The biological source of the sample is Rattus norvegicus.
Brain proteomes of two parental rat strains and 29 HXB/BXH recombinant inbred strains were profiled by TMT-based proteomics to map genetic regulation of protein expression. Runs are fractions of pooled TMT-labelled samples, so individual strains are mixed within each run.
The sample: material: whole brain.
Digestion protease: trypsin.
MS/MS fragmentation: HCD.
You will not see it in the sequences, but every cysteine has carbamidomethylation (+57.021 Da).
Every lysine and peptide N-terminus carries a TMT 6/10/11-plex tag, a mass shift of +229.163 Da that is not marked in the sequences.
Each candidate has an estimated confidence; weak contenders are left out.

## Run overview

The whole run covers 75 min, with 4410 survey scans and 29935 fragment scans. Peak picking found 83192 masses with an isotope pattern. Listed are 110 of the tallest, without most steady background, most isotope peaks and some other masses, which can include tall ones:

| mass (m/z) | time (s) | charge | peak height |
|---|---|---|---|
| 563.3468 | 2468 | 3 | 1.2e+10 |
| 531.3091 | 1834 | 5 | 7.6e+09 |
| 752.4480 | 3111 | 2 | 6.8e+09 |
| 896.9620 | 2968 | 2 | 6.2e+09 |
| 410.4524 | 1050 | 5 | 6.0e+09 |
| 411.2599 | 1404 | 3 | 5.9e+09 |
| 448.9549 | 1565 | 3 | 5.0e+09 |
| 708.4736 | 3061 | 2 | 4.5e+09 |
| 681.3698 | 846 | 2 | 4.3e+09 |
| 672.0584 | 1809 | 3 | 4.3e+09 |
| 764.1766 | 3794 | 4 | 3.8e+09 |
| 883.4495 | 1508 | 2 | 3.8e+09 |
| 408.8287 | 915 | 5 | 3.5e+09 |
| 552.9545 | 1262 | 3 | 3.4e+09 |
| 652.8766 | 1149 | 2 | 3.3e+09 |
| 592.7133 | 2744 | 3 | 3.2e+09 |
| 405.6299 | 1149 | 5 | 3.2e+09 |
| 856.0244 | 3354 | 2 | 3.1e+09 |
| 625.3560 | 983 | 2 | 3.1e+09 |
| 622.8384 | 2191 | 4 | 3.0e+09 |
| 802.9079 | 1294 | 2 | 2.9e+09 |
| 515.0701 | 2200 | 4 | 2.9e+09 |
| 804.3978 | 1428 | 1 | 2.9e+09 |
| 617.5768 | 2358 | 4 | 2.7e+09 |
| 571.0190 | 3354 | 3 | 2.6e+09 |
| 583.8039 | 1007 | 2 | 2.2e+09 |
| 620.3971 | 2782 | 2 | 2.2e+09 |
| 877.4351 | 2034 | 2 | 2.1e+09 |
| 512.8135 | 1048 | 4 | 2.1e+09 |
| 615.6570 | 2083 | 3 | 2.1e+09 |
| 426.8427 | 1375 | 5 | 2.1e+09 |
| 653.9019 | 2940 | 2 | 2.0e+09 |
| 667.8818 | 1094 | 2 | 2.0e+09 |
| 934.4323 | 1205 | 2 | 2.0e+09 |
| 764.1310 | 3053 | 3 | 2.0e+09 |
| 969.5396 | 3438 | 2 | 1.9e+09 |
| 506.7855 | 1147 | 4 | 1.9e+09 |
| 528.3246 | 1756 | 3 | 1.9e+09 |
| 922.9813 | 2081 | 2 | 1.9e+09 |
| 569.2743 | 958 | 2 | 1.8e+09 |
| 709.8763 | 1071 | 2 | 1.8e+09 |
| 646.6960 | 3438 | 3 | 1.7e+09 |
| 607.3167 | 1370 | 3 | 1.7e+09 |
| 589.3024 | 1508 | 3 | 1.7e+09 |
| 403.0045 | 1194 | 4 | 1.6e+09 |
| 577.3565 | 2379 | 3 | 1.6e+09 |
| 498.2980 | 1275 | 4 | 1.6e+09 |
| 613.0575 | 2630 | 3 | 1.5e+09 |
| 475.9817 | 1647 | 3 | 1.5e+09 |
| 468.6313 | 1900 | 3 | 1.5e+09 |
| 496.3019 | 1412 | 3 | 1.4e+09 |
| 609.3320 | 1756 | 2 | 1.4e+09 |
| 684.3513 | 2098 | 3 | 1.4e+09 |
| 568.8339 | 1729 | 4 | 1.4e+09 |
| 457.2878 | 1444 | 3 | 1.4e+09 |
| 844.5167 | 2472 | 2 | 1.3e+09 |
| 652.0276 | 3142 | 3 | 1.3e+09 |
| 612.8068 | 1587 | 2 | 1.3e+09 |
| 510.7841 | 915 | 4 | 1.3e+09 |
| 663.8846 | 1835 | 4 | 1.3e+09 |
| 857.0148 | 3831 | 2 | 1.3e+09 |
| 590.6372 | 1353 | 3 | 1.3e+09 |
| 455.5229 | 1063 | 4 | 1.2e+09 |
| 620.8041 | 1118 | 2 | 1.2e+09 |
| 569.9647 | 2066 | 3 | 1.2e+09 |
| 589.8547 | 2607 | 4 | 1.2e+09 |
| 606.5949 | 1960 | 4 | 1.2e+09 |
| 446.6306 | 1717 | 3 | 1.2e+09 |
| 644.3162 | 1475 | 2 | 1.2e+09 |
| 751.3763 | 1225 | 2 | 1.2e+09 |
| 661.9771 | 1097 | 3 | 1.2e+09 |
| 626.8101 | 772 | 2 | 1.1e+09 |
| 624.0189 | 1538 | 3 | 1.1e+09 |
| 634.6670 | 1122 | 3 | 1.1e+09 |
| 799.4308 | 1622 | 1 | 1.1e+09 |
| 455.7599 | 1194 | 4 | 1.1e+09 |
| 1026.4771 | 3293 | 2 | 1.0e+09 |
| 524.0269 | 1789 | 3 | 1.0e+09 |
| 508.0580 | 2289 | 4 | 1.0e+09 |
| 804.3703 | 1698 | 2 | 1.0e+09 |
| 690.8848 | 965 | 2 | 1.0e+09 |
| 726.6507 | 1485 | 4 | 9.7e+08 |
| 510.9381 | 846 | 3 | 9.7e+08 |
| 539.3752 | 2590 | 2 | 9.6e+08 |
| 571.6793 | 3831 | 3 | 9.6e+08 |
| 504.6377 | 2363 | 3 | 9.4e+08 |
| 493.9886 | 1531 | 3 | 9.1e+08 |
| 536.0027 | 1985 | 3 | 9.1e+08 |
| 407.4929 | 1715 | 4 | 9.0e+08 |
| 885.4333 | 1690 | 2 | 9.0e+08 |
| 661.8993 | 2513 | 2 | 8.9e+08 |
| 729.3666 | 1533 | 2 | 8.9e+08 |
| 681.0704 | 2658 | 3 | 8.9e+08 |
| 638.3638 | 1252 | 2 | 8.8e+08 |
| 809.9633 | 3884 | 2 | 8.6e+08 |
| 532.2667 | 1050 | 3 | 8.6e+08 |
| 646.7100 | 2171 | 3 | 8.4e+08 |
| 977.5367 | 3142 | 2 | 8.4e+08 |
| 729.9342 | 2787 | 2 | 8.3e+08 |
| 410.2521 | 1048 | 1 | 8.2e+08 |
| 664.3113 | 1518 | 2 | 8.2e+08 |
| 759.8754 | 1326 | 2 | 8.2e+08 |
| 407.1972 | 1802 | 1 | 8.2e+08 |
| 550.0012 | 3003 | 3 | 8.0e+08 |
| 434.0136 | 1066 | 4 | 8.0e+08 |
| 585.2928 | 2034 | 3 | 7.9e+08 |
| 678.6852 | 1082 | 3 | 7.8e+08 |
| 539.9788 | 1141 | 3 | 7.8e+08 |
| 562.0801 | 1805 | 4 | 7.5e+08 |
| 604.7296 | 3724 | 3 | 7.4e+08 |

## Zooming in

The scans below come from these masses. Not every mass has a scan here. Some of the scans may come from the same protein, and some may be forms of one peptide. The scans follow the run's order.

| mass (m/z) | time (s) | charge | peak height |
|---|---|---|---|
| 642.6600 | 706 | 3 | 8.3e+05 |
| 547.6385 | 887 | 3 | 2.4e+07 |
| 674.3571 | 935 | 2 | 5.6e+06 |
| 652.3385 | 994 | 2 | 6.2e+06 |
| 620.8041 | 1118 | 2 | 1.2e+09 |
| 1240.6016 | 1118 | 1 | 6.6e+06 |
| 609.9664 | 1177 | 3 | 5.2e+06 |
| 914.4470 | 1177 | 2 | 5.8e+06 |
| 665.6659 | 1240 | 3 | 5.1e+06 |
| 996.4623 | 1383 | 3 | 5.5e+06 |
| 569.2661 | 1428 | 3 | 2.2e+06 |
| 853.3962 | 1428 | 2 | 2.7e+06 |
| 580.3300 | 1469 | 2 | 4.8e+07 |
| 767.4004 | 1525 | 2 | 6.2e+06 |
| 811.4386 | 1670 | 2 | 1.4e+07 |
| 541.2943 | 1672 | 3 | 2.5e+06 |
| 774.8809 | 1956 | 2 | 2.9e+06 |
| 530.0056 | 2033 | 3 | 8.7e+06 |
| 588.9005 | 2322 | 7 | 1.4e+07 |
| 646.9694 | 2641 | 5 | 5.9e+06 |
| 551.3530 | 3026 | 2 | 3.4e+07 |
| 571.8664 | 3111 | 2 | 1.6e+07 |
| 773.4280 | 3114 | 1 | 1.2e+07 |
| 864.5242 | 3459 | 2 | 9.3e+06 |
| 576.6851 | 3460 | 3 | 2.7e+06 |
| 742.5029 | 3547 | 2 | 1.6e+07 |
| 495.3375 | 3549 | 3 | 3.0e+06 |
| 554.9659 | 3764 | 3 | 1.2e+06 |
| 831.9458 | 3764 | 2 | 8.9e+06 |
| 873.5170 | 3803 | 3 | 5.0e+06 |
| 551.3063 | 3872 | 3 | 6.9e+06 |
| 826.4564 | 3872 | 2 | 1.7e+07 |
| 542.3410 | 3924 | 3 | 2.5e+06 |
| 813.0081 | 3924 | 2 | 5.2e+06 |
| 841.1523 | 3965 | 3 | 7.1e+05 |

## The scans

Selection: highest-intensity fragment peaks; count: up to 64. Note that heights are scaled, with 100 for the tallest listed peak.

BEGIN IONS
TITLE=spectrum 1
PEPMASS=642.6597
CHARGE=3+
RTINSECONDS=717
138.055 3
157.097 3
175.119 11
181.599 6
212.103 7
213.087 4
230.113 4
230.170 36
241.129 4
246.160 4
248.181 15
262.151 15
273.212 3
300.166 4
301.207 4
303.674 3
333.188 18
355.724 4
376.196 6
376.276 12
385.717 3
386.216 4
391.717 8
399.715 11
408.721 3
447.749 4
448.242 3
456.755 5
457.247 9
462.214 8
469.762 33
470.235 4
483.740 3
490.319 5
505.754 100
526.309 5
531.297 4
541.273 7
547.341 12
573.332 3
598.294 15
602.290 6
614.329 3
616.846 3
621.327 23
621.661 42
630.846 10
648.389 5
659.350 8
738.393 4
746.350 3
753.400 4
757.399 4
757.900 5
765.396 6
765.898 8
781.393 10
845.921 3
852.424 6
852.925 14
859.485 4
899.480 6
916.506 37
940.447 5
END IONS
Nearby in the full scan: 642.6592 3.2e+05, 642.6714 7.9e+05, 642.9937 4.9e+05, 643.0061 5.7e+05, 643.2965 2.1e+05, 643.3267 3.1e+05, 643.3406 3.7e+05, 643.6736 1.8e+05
Proposed sequence: ATEQEKDAM[Oxidation]DSAR (90%)
From: Ecm29 proteasome adaptor and scaffold (Ecpas, A0A8I6A123)
Annotated peaks: 175.119 = y1, 230.170 = whole tag, 273.212 = a1, 301.207 = b1, 333.188 = y3, 531.297 = b3, 573.332 = b6²⁺, 602.290 = y6-CH4SO, 621.327 = parent-CH4SO³⁺, 621.661 = parent-CH4SO³⁺ 13C, 630.846 = b7²⁺, 659.350 = b4

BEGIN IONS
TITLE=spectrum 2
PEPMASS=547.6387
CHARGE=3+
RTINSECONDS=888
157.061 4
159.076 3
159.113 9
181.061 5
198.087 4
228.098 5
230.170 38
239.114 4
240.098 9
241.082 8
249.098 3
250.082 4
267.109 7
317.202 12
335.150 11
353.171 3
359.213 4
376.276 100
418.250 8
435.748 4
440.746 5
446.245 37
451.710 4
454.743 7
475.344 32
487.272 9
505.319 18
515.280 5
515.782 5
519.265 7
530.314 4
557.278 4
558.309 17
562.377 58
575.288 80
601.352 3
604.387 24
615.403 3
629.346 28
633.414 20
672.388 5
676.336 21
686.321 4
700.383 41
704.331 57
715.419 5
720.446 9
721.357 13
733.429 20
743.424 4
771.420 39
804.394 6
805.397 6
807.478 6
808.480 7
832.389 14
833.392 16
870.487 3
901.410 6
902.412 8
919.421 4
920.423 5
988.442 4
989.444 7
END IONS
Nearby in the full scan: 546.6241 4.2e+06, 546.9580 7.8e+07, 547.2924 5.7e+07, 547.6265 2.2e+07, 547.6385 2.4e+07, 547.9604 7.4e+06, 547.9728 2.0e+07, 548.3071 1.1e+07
Proposed sequence: EQAAAAHEVEK (99%)
From: Kinectin 1 (Ktn1, A0A8I6AVJ5)
Annotated peaks: 230.170 = whole tag, 359.213 = b1, 376.276 = y1, 435.748 = y5²⁺, 454.743 = b7²⁺, 487.272 = b2, 505.319 = y2, 519.265 = b8²⁺, 530.314 = a3, 558.309 = b3, 601.352 = a4, 604.387 = y3, 629.346 = b4, 672.388 = a5, 700.383 = b5, 715.419 = y4-H2O, 733.429 = y4, 743.424 = a6, 771.420 = b6, 870.487 = y5

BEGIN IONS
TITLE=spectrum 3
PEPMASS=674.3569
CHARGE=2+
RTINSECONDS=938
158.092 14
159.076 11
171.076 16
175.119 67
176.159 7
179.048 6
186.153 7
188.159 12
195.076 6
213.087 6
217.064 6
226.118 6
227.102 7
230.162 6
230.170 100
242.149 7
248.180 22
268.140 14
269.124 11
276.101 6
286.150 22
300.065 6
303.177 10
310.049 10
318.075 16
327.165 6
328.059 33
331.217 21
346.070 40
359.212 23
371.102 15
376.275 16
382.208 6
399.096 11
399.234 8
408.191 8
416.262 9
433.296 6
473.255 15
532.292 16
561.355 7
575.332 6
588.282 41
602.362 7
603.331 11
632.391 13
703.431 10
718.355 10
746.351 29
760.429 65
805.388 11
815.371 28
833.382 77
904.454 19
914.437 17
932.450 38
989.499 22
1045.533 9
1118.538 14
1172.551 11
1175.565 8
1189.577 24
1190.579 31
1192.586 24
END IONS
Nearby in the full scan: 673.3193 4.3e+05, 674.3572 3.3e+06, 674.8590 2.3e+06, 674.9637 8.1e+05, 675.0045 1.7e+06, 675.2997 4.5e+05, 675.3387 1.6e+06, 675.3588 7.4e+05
Proposed sequence: ENDSASVIQR (99%)
From: NMDA receptor synaptonuclear signaling and neuronal migration factor (Nsmf, Q9EPI6)
Annotated peaks: 158.092 = y1-NH3, 159.076 = int(SA), 175.119 = y1, 230.170 = whole tag, 242.149 = int(IQ), 286.150 = y2-NH3, 303.177 = y2, 331.217 = a1, 359.212 = b1, 399.234 = y3-NH3, 416.262 = y3, 473.255 = b2, 588.282 = b3, 602.362 = y5, 718.355 = a5, 746.351 = b5, 760.429 = y7, 805.388 = a6, 815.371 = b6-H2O, 833.382 = b6, 904.454 = a7, 914.437 = b7-H2O, 932.450 = b7, 989.499 = y9, 1045.533 = b8

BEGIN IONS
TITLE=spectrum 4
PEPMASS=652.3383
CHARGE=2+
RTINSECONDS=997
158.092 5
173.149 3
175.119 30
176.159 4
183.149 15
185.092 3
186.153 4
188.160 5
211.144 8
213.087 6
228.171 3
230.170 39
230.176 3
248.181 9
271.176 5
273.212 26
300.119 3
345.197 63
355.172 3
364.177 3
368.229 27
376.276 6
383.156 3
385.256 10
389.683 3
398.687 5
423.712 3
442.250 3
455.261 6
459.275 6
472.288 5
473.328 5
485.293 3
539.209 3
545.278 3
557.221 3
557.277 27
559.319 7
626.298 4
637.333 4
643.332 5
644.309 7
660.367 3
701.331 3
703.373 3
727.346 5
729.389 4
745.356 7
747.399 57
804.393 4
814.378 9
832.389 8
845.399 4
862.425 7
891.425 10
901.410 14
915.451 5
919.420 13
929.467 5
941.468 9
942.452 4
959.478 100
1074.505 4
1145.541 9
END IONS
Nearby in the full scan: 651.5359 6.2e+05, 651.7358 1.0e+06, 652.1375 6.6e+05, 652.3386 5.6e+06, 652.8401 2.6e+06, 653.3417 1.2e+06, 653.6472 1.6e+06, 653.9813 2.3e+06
Proposed sequence: DPDSTSSPIR (99%)
From: Cadherin 10 (Cdh10, F1LR98)
Annotated peaks: 158.092 = y1-NH3, 175.119 = y1, 183.149 = int(PI-CO), 185.092 = int(SP), 211.144 = int(PI), 213.087 = int(PD), 230.170 = whole tag, 271.176 = y2-NH3, 300.119 = int(PDS), 345.197 = b1, 368.229 = y3-NH3, 385.256 = y3, 442.250 = b2, 455.261 = y4-NH3, 472.288 = y4, 557.277 = b3, 559.319 = y5, 626.298 = b4-H2O, 643.332 = parent-H2O²⁺, 644.309 = b4, 660.367 = y6, 727.346 = b5-H2O, 729.389 = y7-H2O, 745.356 = b5, 747.399 = y7, 804.393 = a6, 814.378 = b6-H2O, 832.389 = b6, 845.399 = y8-NH3, 862.425 = y8, 891.425 = a7, 901.410 = b7-H2O, 919.420 = b7, 941.468 = y9-H2O, 942.452 = y9-NH3, 959.478 = y9

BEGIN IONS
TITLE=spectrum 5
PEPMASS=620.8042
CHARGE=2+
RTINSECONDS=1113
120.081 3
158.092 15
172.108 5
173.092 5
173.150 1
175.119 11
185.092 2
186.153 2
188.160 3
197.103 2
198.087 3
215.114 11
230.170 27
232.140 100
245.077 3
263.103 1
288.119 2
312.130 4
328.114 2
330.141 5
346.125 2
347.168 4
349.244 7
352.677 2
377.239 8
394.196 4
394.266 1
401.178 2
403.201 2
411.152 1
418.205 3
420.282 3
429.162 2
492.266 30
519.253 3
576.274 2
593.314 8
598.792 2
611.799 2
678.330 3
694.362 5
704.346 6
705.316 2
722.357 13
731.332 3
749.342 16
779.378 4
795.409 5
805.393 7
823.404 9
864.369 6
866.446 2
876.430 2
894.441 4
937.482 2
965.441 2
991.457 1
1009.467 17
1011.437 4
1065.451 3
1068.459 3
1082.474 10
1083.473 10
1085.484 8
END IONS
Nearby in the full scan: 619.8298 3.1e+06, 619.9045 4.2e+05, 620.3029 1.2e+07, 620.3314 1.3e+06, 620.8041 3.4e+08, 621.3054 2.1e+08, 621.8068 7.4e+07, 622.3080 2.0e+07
Proposed sequence: FDETTADGR (98%)
From: Fatty acid-binding protein 5 (Fabp5, P55053)
Annotated peaks: 120.081 = immonium F, 158.092 = y1-NH3, 173.092 = int(TA), 175.119 = y1, 215.114 = y2-NH3, 230.170 = whole tag, 232.140 = y2, 245.077 = int(DE), 288.119 = int(TAD), 328.114 = int(DET-H2O), 330.141 = y3-NH3, 346.125 = int(DET), 347.168 = y3, 349.244 = a1, 377.239 = b1, 401.178 = y4-NH3, 418.205 = y4, 492.266 = b2, 519.253 = y5, 593.314 = a3, 611.799 = parent-H2O²⁺, 694.362 = a4, 704.346 = b4-H2O, 722.357 = b4, 731.332 = y7-H2O, 749.342 = y7, 795.409 = a5, 805.393 = b5-H2O, 823.404 = b5, 864.369 = y8, 866.446 = a6, 876.430 = b6-H2O, 894.441 = b6, 991.457 = b7-H2O, 1009.467 = b7

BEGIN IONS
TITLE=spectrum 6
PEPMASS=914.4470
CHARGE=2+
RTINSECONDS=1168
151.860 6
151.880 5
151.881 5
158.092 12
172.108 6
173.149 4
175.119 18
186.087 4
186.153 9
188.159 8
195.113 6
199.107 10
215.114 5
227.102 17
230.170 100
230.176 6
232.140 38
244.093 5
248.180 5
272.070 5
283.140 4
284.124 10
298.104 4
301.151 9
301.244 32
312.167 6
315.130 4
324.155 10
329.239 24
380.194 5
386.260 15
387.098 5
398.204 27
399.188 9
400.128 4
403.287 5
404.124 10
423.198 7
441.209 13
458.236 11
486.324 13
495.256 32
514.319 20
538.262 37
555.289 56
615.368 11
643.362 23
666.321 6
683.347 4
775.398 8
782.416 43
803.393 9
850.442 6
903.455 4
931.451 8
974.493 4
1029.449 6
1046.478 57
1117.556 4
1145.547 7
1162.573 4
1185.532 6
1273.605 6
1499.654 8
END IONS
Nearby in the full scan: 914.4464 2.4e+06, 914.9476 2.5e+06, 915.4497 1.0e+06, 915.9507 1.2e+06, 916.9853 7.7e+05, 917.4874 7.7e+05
Proposed sequence: VGQECQDVQPPEGR (99%)
From: Pleckstrin homology domain-containing family B member 1 (Plekhb1, Q9WU68)
Annotated peaks: 158.092 = y1-NH3, 175.119 = y1, 186.087 = int(GQ), 195.113 = int(PP), 199.107 = int(PE-CO), 215.114 = y2-NH3, 227.102 = int(PE), 230.170 = whole tag, 232.140 = y2, 244.093 = int(QD), 284.124 = int(PEG), 301.244 = a1, 315.130 = int(GQE), 324.155 = int(PPE), 329.239 = b1, 386.260 = b2, 404.124 = int(CQD), 441.209 = y4-NH3, 458.236 = y4, 486.324 = a3, 514.319 = b3, 538.262 = y5-NH3, 555.289 = y5, 615.368 = a4, 643.362 = b4, 666.321 = y6-NH3, 683.347 = y6, 775.398 = a5, 782.416 = y7, 803.393 = b5, 903.455 = a6, 931.451 = b6, 1029.449 = b7-NH3, 1046.478 = b7, 1117.556 = a8, 1145.547 = b8, 1185.532 = y10, 1273.605 = b9, 1499.654 = y13

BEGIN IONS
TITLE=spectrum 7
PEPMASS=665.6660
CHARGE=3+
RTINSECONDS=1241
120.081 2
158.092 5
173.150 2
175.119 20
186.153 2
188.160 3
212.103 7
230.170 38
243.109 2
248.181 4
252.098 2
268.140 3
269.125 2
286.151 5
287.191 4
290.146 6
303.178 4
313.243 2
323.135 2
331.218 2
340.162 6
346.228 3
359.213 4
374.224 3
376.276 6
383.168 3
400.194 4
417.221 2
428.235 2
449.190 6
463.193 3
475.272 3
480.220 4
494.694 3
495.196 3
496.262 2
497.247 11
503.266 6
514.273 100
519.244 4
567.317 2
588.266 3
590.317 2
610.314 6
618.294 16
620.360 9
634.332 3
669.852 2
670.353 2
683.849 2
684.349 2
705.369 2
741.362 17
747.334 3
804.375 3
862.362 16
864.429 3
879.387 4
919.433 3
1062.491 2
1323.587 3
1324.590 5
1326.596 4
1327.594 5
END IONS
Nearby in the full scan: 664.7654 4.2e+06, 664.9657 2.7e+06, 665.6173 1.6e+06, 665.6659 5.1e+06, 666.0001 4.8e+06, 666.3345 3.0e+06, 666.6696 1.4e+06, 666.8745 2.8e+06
Proposed sequence: GSEDEDKFDPNQR (99%)
From: ATP-dependent RNA helicase DHX29 (Dhx29, D3ZHW0)
Annotated peaks: 120.081 = immonium F, 158.092 = y1-NH3, 175.119 = y1, 212.103 = int(PN), 230.170 = whole tag, 243.109 = int(NQ), 286.151 = y2-NH3, 287.191 = b1, 303.178 = y2, 340.162 = int(PNQ), 346.228 = a2, 374.224 = b2, 400.194 = y3-NH3, 417.221 = y3, 475.272 = a3, 496.262 = y4-H2O, 497.247 = y4-NH3, 503.266 = b3, 514.273 = y4, 567.317 = y7²⁺, 610.314 = b7²⁺, 618.294 = b4, 620.360 = int(DKF), 683.849 = b8²⁺, 684.349 = b8²⁺ 13C, 741.362 = b9²⁺, 747.334 = b5, 862.362 = b6

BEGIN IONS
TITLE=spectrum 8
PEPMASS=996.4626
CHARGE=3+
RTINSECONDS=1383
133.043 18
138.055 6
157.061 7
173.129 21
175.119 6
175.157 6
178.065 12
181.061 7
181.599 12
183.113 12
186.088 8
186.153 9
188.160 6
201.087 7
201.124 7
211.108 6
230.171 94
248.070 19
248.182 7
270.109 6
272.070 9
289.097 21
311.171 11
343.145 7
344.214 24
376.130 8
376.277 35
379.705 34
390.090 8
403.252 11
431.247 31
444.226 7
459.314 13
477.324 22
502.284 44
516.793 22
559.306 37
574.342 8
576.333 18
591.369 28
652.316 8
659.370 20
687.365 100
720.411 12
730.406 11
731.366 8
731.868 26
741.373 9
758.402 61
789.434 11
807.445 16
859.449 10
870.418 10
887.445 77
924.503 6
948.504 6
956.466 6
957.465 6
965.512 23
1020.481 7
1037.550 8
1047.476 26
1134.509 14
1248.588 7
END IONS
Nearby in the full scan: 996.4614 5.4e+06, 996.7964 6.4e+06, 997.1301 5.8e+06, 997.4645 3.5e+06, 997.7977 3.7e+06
Proposed sequence: NSAGQAECSCQVTVDDAGTSENTK (99%)
From: Myosin light chain kinase, smooth muscle (Mylk, D3ZFU9)
Annotated peaks: 133.043 = immonium C(cam), 173.129 = int(VT-CO), 183.113 = int(VT-H2O), 186.088 = int(GQ), 201.087 = int(AE), 201.124 = int(VT), 230.171 = whole tag, 248.070 = int(CS), 289.097 = int(CQ), 344.214 = b1, 376.130 = int(SCQ), 376.277 = y1, 403.252 = a2, 431.247 = b2, 459.314 = y2-H2O, 477.324 = y2, 502.284 = b3, 559.306 = b4, 574.342 = y3-NH3, 591.369 = y3, 659.370 = a5, 687.365 = b5, 720.411 = y4, 730.406 = a6, 741.373 = b6-NH3, 758.402 = b6, 789.434 = y5-H2O, 807.445 = y5, 859.449 = a7, 870.418 = b7-NH3, 887.445 = b7, 965.512 = y7, 1047.476 = b8, 1134.509 = b9, 1248.588 = y10-H2O

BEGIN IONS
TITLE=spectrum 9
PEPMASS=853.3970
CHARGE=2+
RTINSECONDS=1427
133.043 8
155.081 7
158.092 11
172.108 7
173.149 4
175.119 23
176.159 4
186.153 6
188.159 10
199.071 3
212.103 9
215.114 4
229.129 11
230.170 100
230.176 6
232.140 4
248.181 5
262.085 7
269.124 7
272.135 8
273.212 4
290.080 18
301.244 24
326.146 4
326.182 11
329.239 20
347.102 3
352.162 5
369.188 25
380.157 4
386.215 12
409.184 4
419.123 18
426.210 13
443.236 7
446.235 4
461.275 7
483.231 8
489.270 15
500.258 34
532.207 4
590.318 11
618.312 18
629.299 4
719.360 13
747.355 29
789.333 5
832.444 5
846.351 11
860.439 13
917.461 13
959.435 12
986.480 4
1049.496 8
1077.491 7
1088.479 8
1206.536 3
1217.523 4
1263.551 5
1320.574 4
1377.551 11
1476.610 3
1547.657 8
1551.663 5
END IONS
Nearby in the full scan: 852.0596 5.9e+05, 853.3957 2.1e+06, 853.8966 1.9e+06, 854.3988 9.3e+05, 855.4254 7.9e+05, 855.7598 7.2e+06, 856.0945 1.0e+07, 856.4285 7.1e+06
Proposed sequence: VCEELGCEGGPGGR (99%)
From: ATP-dependent RNA helicase DHX29 (Dhx29, D3ZHW0)
Annotated peaks: 133.043 = immonium C(cam), 155.081 = int(GP), 158.092 = y1-NH3, 175.119 = y1, 212.103 = int(GGP), 215.114 = y2-NH3, 230.170 = whole tag, 232.140 = y2, 262.085 = int(CE-CO), 269.124 = int(GGPG), 272.135 = y3-NH3, 290.080 = int(CE), 301.244 = a1, 329.239 = b1, 347.102 = int(GCE), 369.188 = y4-NH3, 386.215 = y4, 419.123 = int(CEE), 426.210 = y5-NH3, 443.236 = y5, 461.275 = a2, 483.231 = y6-NH3, 489.270 = b2, 500.258 = y6, 532.207 = int(CEEL), 590.318 = a3, 618.312 = b3, 629.299 = y7, 719.360 = a4, 747.355 = b4, 789.333 = y8, 832.444 = a5, 846.351 = y9, 860.439 = b5, 917.461 = b6, 959.435 = y10, 1049.496 = a7, 1077.491 = b7, 1088.479 = y11, 1206.536 = b8, 1217.523 = y12, 1263.551 = b9, 1320.574 = b10, 1377.551 = y13

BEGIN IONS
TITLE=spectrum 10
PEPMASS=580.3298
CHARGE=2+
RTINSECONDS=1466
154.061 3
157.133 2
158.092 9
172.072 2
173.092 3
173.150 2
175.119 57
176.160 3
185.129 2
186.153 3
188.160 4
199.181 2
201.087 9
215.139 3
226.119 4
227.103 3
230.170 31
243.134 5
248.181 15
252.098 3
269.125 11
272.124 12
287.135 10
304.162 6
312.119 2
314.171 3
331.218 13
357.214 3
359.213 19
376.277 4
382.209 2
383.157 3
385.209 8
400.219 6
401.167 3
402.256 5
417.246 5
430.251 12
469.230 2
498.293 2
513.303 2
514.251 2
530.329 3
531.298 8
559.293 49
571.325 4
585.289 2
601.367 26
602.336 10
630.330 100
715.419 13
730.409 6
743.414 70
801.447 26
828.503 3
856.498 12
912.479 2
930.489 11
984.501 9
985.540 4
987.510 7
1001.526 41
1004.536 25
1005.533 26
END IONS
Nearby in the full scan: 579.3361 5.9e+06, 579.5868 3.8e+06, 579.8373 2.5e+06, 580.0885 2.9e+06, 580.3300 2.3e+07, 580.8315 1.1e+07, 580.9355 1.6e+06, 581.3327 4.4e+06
Proposed sequence: EAEALIER (99%)
From: Vacuolar protein sorting-associated protein 52 homolog (Vps52, O55166)
Annotated peaks: 157.133 = int(AL-CO), 158.092 = y1-NH3, 173.092 = int(AE-CO), 175.119 = y1, 185.129 = int(AL), 201.087 = int(AE), 215.139 = int(IE-CO), 230.170 = whole tag, 243.134 = int(IE), 272.124 = int(AEA), 287.135 = y2-NH3, 304.162 = y2, 314.171 = int(EAL), 331.218 = a1, 359.213 = b1, 385.209 = int(AEAL), 400.219 = y3-NH3, 402.256 = a2, 417.246 = y3, 430.251 = b2, 513.303 = y4-NH3, 530.329 = y4, 531.298 = a3, 559.293 = b3, 571.325 = parent-H2O²⁺, 601.367 = y5, 602.336 = a4, 630.330 = b4, 715.419 = a5, 730.409 = y6, 743.414 = b5, 801.447 = y7, 828.503 = a6, 856.498 = b6, 985.540 = b7

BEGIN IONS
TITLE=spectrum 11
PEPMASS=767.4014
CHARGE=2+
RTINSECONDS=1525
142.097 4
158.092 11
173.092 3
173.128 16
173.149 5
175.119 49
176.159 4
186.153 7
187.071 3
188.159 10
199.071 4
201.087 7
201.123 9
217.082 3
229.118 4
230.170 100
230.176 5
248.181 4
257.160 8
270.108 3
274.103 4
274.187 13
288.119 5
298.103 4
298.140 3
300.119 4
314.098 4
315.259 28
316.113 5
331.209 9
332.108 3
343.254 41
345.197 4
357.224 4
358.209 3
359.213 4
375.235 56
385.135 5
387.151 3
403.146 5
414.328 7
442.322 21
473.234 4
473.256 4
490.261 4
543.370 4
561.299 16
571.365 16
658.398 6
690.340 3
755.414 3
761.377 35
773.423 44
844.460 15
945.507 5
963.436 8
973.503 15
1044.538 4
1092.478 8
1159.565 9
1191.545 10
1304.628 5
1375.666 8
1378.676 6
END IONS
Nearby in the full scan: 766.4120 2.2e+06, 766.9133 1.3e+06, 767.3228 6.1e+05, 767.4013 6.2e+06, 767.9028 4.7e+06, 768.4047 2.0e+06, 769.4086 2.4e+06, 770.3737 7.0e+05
Proposed sequence: LVESDAEADTVR (99%)
From: Crooked neck-like protein 1 (Crnkl1, P63155)
Annotated peaks: 158.092 = y1-NH3, 173.092 = int(AE-CO), 173.128 = int(TV-CO), 175.119 = y1, 187.071 = int(DA), 199.071 = int(ES-H2O), 201.087 = int(AE), 201.123 = int(TV), 217.082 = int(ES), 229.118 = int(VE), 230.170 = whole tag, 257.160 = y2-NH3, 270.108 = int(ADT-H2O), 274.103 = int(SDA), 274.187 = y2, 288.119 = int(ADT), 298.103 = int(DAE-H2O), 314.098 = int(ESD-H2O), 315.259 = a1, 316.113 = int(DAE), 332.108 = int(ESD), 343.254 = b1, 357.224 = y3-H2O, 358.209 = y3-NH3, 375.235 = y3, 387.151 = int(DAEA), 403.146 = int(ESDA), 414.328 = a2, 442.322 = b2, 473.234 = y4-NH3, 490.261 = y4, 543.370 = a3, 561.299 = y5, 571.365 = b3, 658.398 = b4, 690.340 = y6, 755.414 = b5-H2O, 761.377 = y7, 773.423 = b5, 844.460 = b6, 945.507 = a7, 963.436 = y9, 973.503 = b7, 1044.538 = b8, 1092.478 = y10, 1159.565 = b9, 1191.545 = y11

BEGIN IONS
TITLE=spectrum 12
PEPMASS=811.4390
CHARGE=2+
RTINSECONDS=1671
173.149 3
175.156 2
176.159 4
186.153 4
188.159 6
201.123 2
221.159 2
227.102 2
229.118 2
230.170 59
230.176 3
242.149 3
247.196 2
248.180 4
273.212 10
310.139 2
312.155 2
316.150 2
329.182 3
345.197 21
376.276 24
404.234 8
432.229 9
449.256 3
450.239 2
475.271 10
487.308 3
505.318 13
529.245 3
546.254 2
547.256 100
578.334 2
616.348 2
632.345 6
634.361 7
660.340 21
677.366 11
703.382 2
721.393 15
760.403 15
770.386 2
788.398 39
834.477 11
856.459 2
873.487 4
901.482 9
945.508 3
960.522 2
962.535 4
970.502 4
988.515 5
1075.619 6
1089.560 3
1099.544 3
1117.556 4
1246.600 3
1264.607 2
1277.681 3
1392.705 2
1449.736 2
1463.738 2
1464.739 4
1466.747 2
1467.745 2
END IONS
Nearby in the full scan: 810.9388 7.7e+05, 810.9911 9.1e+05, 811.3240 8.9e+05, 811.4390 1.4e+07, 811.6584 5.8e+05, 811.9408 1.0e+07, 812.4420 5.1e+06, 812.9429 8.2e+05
Proposed sequence: DSDLQLSEEK (99%)
From: Protein phosphatase 4, regulatory subunit 2 (Ppp4r2, D4A8H5)
Annotated peaks: 201.123 = int(LS), 229.118 = int(DL), 230.170 = whole tag, 242.149 = int(LQ), 316.150 = int(SDL), 329.182 = int(QLS), 345.197 = b1, 376.276 = y1, 404.234 = a2, 432.229 = b2, 487.308 = y2-H2O, 505.318 = y2, 529.245 = b3-H2O, 547.256 = b3, 616.348 = y3-H2O, 632.345 = a4, 634.361 = y3, 660.340 = b4, 703.382 = y4-H2O, 721.393 = y4, 760.403 = a5, 770.386 = b5-H2O, 788.398 = b5, 834.477 = y5, 873.487 = a6, 901.482 = b6, 945.508 = y6-NH3, 960.522 = a7, 962.535 = y6, 970.502 = b7-H2O, 988.515 = b7, 1075.619 = y7, 1089.560 = a8, 1099.544 = b8-H2O, 1117.556 = b8, 1246.600 = b9, 1277.681 = y9

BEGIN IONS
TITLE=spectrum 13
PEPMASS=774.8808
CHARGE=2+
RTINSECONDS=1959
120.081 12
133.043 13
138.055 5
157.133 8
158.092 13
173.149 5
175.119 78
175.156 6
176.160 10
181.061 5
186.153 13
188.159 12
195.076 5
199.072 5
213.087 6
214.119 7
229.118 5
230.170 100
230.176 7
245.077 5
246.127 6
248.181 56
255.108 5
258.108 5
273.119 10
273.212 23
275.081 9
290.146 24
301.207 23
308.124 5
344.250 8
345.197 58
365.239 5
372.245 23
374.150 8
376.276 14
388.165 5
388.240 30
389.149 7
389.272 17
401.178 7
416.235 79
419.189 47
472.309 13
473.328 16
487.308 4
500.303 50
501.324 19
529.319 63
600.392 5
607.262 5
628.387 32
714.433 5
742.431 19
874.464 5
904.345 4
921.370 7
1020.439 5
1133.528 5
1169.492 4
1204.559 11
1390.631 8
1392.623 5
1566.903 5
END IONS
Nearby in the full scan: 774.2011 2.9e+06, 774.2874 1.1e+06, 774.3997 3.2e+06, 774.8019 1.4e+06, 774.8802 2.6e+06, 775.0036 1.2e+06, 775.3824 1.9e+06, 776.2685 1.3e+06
Proposed sequence: DAIVNCLDEDR (99%)
From: MICAL-like protein 1 (Micall1, D3ZQL6)
Annotated peaks: 133.043 = immonium C(cam), 158.092 = y1-NH3, 175.119 = y1, 214.119 = int(VN), 229.118 = int(LD), 230.170 = whole tag, 245.077 = int(DE), 273.119 = y2-NH3, 275.081 = int(NC), 290.146 = y2, 345.197 = b1, 374.150 = int(VNC), 388.165 = int(NCL), 388.240 = a2, 389.149 = int(CLD), 401.178 = y3-H2O, 416.235 = b2, 419.189 = y3, 501.324 = a3, 529.319 = b3, 600.392 = a4, 628.387 = b4, 714.433 = a5, 742.431 = b5, 904.345 = y7-NH3, 921.370 = y7, 1020.439 = y8, 1133.528 = y9, 1204.559 = y10

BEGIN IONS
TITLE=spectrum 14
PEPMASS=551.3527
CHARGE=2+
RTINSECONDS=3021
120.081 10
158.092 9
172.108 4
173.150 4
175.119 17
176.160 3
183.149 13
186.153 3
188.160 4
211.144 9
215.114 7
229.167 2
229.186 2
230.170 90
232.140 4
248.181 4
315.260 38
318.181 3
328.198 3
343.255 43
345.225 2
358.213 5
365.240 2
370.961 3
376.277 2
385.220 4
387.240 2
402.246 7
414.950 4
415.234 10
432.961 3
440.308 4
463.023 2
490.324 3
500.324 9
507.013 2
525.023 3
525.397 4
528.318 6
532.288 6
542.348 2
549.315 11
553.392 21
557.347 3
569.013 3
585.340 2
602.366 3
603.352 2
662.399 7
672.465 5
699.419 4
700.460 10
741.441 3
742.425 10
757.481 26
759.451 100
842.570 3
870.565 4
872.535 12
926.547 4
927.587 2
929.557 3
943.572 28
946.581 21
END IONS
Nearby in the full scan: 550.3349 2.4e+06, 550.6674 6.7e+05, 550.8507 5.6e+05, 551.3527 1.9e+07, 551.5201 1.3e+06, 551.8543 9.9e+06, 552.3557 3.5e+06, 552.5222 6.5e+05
Proposed sequence: LPLFGLGR (99%)
From: SplA/ryanodine receptor domain and SOCS box containing 3 (Mrps34, D4ABM5)
Annotated peaks: 120.081 = immonium F, 158.092 = y1-NH3, 175.119 = y1, 183.149 = int(PL-CO), 211.144 = int(PL), 215.114 = y2-NH3, 230.170 = whole tag, 232.140 = y2, 315.260 = a1, 318.181 = int(LFG), 328.198 = y3-NH3, 343.255 = b1, 345.225 = y3, 358.213 = int(PLF), 385.220 = y4-NH3, 402.246 = y4, 415.234 = int(PLFG), 440.308 = b2, 525.397 = a3, 528.318 = int(PLFGL), 532.288 = y5-NH3, 542.348 = parent-H2O²⁺, 549.315 = y5, 553.392 = b3, 585.340 = int(PLFGLG), 662.399 = y6, 672.465 = a4, 700.460 = b4, 742.425 = y7-NH3, 757.481 = b5, 759.451 = y7, 842.570 = a6, 870.565 = b6, 927.587 = b7

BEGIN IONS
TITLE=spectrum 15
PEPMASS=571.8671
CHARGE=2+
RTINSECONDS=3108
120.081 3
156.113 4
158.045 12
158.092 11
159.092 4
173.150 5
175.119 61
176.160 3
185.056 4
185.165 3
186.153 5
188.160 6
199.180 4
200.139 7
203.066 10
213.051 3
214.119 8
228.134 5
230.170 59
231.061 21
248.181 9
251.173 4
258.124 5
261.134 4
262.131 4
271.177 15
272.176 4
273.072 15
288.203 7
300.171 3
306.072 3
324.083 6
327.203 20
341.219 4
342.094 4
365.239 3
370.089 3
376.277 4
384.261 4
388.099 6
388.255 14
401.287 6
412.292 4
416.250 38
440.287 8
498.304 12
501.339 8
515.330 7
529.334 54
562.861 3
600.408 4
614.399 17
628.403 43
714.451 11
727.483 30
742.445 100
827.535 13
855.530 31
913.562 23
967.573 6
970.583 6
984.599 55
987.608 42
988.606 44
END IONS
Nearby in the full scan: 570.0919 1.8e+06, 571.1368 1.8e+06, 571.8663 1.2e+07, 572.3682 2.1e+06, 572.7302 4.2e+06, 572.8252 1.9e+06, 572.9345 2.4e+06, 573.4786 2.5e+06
Proposed sequence: WIVNLIR (99%)
From: Eukaryotic translation initiation factor 3 subunit E (Eif3e, Q641X8)
Annotated peaks: 158.092 = y1-NH3, 159.092 = immonium W, 175.119 = y1, 200.139 = int(NL-CO), 214.119 = int(VN), 228.134 = int(NL), 230.170 = whole tag, 271.177 = y2-NH3, 288.203 = y2, 327.203 = int(IVN), 341.219 = int(NLI), 384.261 = y3-NH3, 388.255 = a1, 401.287 = y3, 416.250 = b1, 440.287 = int(IVNL), 498.304 = y4-NH3, 501.339 = a2, 515.330 = y4, 529.334 = b2, 562.861 = parent-H2O²⁺, 600.408 = a3, 614.399 = y5, 628.403 = b3, 714.451 = a4, 727.483 = y6, 742.445 = b4, 827.535 = a5, 855.530 = b5

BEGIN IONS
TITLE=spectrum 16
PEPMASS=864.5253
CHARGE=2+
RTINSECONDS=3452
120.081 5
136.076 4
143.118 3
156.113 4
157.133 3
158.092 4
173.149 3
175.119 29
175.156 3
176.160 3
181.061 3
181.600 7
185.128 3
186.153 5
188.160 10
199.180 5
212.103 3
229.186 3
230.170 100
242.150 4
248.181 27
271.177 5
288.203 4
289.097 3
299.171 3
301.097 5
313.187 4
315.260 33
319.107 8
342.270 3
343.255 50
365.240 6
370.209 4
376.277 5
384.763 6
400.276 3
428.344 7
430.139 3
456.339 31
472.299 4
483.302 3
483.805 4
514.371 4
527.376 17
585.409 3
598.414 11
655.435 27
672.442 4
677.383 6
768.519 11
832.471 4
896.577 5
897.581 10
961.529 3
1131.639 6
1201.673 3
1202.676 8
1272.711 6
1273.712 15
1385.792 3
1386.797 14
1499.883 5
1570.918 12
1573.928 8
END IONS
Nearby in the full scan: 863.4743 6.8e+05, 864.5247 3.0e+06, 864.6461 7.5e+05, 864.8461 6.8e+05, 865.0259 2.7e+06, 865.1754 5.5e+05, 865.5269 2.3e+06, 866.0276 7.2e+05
Proposed sequence: LLAAGLQCSALLLR (99%)
From: Cysteine sulfinic acid decarboxylase (Csad, Q64611)
Annotated peaks: 157.133 = int(LA-CO), 158.092 = y1-NH3, 175.119 = y1, 185.128 = int(LA), 230.170 = whole tag, 242.150 = int(LQ), 271.177 = y2-NH3, 288.203 = y2, 289.097 = int(QC), 299.171 = int(GLQ), 301.097 = int(CSA-H2O), 313.187 = int(LAAG), 315.260 = a1, 319.107 = int(CSA), 343.255 = b1, 370.209 = int(AGLQ), 428.344 = a2, 456.339 = b2, 514.371 = y4, 527.376 = b3, 585.409 = y5, 598.414 = b4, 655.435 = b5, 672.442 = y6, 768.519 = b6, 832.471 = y7, 896.577 = b7, 1201.673 = y11, 1272.711 = y12, 1385.792 = y13

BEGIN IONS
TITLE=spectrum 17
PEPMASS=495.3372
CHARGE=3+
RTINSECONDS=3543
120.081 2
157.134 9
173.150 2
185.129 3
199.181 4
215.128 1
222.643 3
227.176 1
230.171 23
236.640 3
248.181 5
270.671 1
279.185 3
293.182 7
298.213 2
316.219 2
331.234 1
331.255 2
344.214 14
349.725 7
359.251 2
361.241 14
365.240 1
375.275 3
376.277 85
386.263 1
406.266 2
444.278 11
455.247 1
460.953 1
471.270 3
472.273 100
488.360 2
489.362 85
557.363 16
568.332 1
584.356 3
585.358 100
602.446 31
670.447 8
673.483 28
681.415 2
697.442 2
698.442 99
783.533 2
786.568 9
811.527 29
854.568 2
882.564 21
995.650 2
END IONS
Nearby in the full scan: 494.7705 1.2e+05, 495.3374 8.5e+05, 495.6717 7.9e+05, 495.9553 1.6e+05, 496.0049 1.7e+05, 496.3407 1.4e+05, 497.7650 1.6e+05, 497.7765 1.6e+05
Proposed sequence: NQLLLALLK (99%)
From: Phosphatidylinositol 3,4,5-trisphosphate-dependent Rac exchanger 1 protein (Prex1, A0A8I6GLR6)
Annotated peaks: 157.134 = int(LA-CO), 185.129 = int(LA), 199.181 = int(LL-CO), 227.176 = int(LL), 230.171 = whole tag, 298.213 = int(LLA), 316.219 = a1, 344.214 = b1, 359.251 = y1-NH3, 376.277 = y1, 444.278 = a2, 455.247 = b2-NH3, 472.273 = b2, 489.362 = y2, 557.363 = a3, 568.332 = b3-NH3, 585.358 = b3, 602.446 = y3, 670.447 = a4, 673.483 = y4, 681.415 = b4-NH3, 698.442 = b4, 783.533 = a5, 786.568 = y5, 811.527 = b5, 854.568 = a6, 882.564 = b6, 995.650 = b7

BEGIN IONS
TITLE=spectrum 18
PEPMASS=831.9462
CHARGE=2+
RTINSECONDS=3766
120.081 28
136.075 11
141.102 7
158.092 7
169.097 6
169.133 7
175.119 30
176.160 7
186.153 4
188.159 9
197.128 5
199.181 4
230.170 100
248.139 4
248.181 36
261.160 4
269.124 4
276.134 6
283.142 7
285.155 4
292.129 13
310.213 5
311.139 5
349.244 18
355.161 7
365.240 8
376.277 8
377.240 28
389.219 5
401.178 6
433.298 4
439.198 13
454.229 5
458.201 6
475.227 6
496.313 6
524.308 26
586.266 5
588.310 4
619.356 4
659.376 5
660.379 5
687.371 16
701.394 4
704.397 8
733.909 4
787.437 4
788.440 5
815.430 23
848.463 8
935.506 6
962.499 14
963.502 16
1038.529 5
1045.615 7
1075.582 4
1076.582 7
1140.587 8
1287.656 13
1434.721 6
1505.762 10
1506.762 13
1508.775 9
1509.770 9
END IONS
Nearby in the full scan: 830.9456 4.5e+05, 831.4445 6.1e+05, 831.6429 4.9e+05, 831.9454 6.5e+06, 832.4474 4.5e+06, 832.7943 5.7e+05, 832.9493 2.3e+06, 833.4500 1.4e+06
Proposed sequence: FFYQFLLGNER (99%)
From: Vacuolar protein sorting-associated protein 52 homolog (Vps52, O55166)
Annotated peaks: 120.081 = immonium F, 136.075 = immonium Y, 158.092 = y1-NH3, 175.119 = y1, 230.170 = whole tag, 285.155 = int(LGN), 349.244 = a1, 377.240 = b1, 389.219 = int(QFL), 401.178 = y3-NH3, 439.198 = int(FYQ), 458.201 = y4-NH3, 475.227 = y4, 496.313 = a2, 524.308 = b2, 586.266 = int(FYQF), 588.310 = y5, 659.376 = a3, 687.371 = b3, 701.394 = y6, 787.437 = a4, 815.430 = b4, 848.463 = y7, 962.499 = b5, 963.502 = b5 13C, 1075.582 = b6

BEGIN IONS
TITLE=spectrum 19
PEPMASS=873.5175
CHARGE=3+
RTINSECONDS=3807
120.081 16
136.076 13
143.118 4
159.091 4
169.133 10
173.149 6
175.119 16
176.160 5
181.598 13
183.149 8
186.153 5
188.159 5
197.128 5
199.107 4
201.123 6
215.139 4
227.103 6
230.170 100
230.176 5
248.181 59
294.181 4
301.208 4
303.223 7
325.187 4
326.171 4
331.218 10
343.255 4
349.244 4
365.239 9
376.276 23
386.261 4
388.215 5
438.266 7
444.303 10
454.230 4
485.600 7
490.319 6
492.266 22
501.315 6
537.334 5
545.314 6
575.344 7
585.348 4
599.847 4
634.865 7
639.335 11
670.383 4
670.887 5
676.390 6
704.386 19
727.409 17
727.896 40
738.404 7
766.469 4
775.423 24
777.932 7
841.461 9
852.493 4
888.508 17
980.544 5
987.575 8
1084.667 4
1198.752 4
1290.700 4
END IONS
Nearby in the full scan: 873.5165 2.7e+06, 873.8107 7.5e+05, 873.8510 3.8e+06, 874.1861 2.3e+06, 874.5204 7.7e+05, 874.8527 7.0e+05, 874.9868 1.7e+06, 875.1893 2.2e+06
Proposed sequence: TLMEALVASYLIKPEVQVR (99%)
From: Ecm29 proteasome adaptor and scaffold (Ecpas, A0A8I6A123)
Annotated peaks: 136.076 = immonium Y, 175.119 = y1, 230.170 = whole tag, 303.223 = a1, 326.171 = int(PEV), 331.218 = b1, 444.303 = b2, 454.230 = int(PEVQ), 501.315 = y4, 575.344 = b3, 676.390 = a4, 704.386 = b4, 727.409 = y6, 775.423 = b5, 888.508 = b6, 987.575 = b7, 1084.667 = y7, 1290.700 = b10-H2O

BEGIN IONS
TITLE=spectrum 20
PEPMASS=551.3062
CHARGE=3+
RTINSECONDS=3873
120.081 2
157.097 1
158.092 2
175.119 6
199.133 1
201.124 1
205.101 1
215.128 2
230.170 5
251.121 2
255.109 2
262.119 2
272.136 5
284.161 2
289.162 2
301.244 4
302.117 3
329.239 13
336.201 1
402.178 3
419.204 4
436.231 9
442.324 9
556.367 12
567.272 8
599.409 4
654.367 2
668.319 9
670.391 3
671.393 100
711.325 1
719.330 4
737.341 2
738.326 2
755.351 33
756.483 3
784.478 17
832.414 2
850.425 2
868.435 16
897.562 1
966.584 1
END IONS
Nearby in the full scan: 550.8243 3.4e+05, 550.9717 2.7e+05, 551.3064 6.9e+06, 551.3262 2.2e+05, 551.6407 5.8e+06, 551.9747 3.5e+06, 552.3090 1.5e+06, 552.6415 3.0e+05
Proposed sequence: VLNDIISTMFNR (99%)
From: Protein OSCP1 (Oscp1, Q4QQS3)
Annotated peaks: 120.081 = immonium F, 158.092 = y1-NH3, 175.119 = y1, 201.124 = int(IS), 230.170 = whole tag, 262.119 = int(FN), 272.136 = y2-NH3, 289.162 = y2, 301.244 = a1, 329.239 = b1, 419.204 = y3-NH3, 436.231 = y3, 442.324 = b2, 556.367 = b3, 567.272 = y4, 654.367 = b4-NH3, 668.319 = y5, 671.393 = b4, 737.341 = y6-H2O, 738.326 = y6-NH3, 755.351 = y6, 756.483 = a5, 784.478 = b5, 850.425 = y7-H2O, 868.435 = y7, 897.562 = b6, 966.584 = b7-H2O

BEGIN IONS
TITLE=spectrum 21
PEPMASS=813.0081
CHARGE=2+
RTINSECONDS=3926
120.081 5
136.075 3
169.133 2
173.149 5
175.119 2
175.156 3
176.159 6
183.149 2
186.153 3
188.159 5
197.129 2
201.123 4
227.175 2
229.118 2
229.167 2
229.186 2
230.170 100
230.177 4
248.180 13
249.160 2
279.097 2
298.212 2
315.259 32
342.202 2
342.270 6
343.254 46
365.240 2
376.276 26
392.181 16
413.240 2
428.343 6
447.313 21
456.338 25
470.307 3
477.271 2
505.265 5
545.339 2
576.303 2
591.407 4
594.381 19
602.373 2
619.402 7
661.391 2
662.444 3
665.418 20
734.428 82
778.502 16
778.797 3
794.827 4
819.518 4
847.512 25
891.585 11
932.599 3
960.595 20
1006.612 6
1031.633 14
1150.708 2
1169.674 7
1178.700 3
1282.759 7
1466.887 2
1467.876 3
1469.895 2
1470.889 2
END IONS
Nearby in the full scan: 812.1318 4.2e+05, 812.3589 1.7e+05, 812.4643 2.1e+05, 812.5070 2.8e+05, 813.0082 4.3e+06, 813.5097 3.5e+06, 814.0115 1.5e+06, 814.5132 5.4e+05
Proposed sequence: ILYDILAFAK (99%)
From: DnaJ homolog subfamily C member 10 (Dnajc10, Q498R3)
Annotated peaks: 120.081 = immonium F, 136.075 = immonium Y, 201.123 = int(DI-CO), 227.175 = int(IL), 229.118 = int(DI), 230.170 = whole tag, 279.097 = int(YD), 298.212 = int(ILA), 315.259 = a1, 342.202 = int(DIL), 343.254 = b1, 376.276 = y1, 392.181 = int(LYD), 413.240 = int(DILA), 428.343 = a2, 447.313 = y2, 456.338 = b2, 505.265 = int(LYDI), 591.407 = a3, 594.381 = y3, 619.402 = b3, 665.418 = y4, 734.428 = b4, 778.502 = y5, 819.518 = a5, 847.512 = b5, 891.585 = y6, 932.599 = a6, 960.595 = b6, 1006.612 = y7, 1031.633 = b7, 1150.708 = a8, 1169.674 = y8, 1178.700 = b8, 1282.759 = y9

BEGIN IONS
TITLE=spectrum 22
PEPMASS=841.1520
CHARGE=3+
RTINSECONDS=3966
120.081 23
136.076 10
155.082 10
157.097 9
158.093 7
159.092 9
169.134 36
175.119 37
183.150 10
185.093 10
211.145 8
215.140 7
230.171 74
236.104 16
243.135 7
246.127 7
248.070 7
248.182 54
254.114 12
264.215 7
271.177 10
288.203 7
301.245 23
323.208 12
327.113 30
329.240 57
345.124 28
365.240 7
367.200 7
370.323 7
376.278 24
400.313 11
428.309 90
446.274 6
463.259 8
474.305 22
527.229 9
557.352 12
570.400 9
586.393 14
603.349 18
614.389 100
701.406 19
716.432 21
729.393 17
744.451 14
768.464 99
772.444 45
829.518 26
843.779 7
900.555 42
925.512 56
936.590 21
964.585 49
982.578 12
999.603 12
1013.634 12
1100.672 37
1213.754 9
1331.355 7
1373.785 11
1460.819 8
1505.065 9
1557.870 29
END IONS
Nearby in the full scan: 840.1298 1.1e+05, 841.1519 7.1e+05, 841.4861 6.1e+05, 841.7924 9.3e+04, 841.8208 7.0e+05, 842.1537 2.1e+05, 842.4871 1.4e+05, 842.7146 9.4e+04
Proposed sequence: VVWPGPVPSCLSLALLESVLR (99%)
From: DENN domain containing 4B (Dennd4b, F1LTT7)
Annotated peaks: 155.082 = int(PG), 157.097 = int(PS-CO), 158.093 = y1-NH3, 159.092 = immonium W, 175.119 = y1, 185.093 = int(PS), 215.140 = int(LE-CO), 230.171 = whole tag, 243.135 = int(LE), 248.070 = int(SC), 271.177 = y2-NH3, 288.203 = y2, 301.245 = a1, 327.113 = int(PSC-H2O), 329.240 = b1, 345.124 = int(PSC), 400.313 = a2, 428.309 = b2, 474.305 = y4, 586.393 = a3, 603.349 = y5, 614.389 = b3, 716.432 = y6, 768.464 = b5, 829.518 = y7, 900.555 = y8, 936.590 = a7, 964.585 = b7, 1013.634 = y9, 1100.672 = y10, 1213.754 = y11, 1373.785 = y12, 1460.819 = y13, 1557.870 = y14

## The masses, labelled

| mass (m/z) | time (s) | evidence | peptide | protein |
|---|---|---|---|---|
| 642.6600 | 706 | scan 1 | ATEQEKDAM[Oxidation]DSAR | Ecpas |
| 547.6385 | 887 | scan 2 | EQAAAAHEVEK | Ktn1 |
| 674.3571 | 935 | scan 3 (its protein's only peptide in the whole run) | ENDSASVIQR | Nsmf (rests on one peptide) |
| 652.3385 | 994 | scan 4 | DPDSTSSPIR | Cdh10 |
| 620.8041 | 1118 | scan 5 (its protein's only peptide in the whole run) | FDETTADGR | Fabp5 (rests on one peptide) |
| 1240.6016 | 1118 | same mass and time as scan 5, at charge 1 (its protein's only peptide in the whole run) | FDETTADGR | Fabp5 (rests on one peptide) |
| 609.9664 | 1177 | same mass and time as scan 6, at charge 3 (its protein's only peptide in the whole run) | VGQECQDVQPPEGR | Plekhb1 (rests on one peptide) |
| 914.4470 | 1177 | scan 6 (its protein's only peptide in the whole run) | VGQECQDVQPPEGR | Plekhb1 (rests on one peptide) |
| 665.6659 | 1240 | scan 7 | GSEDEDKFDPNQR | Dhx29 |
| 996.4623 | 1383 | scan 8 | NSAGQAECSCQVTVDDAGTSENTK | Mylk |
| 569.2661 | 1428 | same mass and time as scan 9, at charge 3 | VCEELGCEGGPGGR | Dhx29 |
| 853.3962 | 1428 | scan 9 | VCEELGCEGGPGGR | Dhx29 |
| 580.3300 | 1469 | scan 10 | EAEALIER | Vps52 |
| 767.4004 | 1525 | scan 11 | LVESDAEADTVR | Crnkl1 |
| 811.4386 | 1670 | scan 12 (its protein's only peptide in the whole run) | DSDLQLSEEK | Ppp4r2 (rests on one peptide) |
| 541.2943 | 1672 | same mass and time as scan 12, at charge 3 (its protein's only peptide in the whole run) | DSDLQLSEEK | Ppp4r2 (rests on one peptide) |
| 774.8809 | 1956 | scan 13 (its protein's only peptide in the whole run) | DAIVNCLDEDR | Micall1 (rests on one peptide) |
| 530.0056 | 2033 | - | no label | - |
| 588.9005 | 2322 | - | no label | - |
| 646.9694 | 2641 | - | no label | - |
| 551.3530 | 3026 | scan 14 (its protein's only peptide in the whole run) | LPLFGLGR | Mrps34 (rests on one peptide) |
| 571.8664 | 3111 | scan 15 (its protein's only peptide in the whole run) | WIVNLIR | Eif3e (rests on one peptide) |
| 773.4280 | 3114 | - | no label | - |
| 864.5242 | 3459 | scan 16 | LLAAGLQCSALLLR | Csad |
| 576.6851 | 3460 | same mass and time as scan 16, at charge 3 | LLAAGLQCSALLLR | Csad |
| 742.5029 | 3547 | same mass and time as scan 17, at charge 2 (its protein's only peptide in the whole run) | NQLLLALLK | Prex1 (rests on one peptide) |
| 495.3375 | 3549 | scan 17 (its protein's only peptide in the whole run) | NQLLLALLK | Prex1 (rests on one peptide) |
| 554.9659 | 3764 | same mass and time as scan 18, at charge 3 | FFYQFLLGNER | Vps52 |
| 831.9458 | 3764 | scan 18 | FFYQFLLGNER | Vps52 |
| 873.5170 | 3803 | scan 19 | TLMEALVASYLIKPEVQVR | Ecpas |
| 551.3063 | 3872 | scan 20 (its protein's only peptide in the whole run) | VLNDIISTMFNR | Oscp1 (rests on one peptide) |
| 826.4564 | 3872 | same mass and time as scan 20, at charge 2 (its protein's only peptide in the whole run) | VLNDIISTMFNR | Oscp1 (rests on one peptide) |
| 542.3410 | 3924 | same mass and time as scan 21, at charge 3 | ILYDILAFAK | Dnajc10 |
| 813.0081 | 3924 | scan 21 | ILYDILAFAK | Dnajc10 |
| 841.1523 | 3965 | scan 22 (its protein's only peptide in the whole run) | VVWPGPVPSCLSLALLESVLR | Dennd4b (rests on one peptide) |

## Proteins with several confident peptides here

- Scans 1 and 19: 2 peptides of Ecm29 proteasome adaptor and scaffold (Ecpas, A0A8I6A123). These scans cover residues 518-536 and 1358-1370 of its 1884 residues.
- Scans 7 and 9: 2 peptides of ATP-dependent RNA helicase DHX29 (Dhx29, D3ZHW0). These scans cover residues 249-261 and 642-655 of its 1366 residues.
- Scans 10 and 18: 2 peptides of Vacuolar protein sorting-associated protein 52 homolog (Vps52, O55166). These scans cover residues 268-278 and 618-625 of its 723 residues.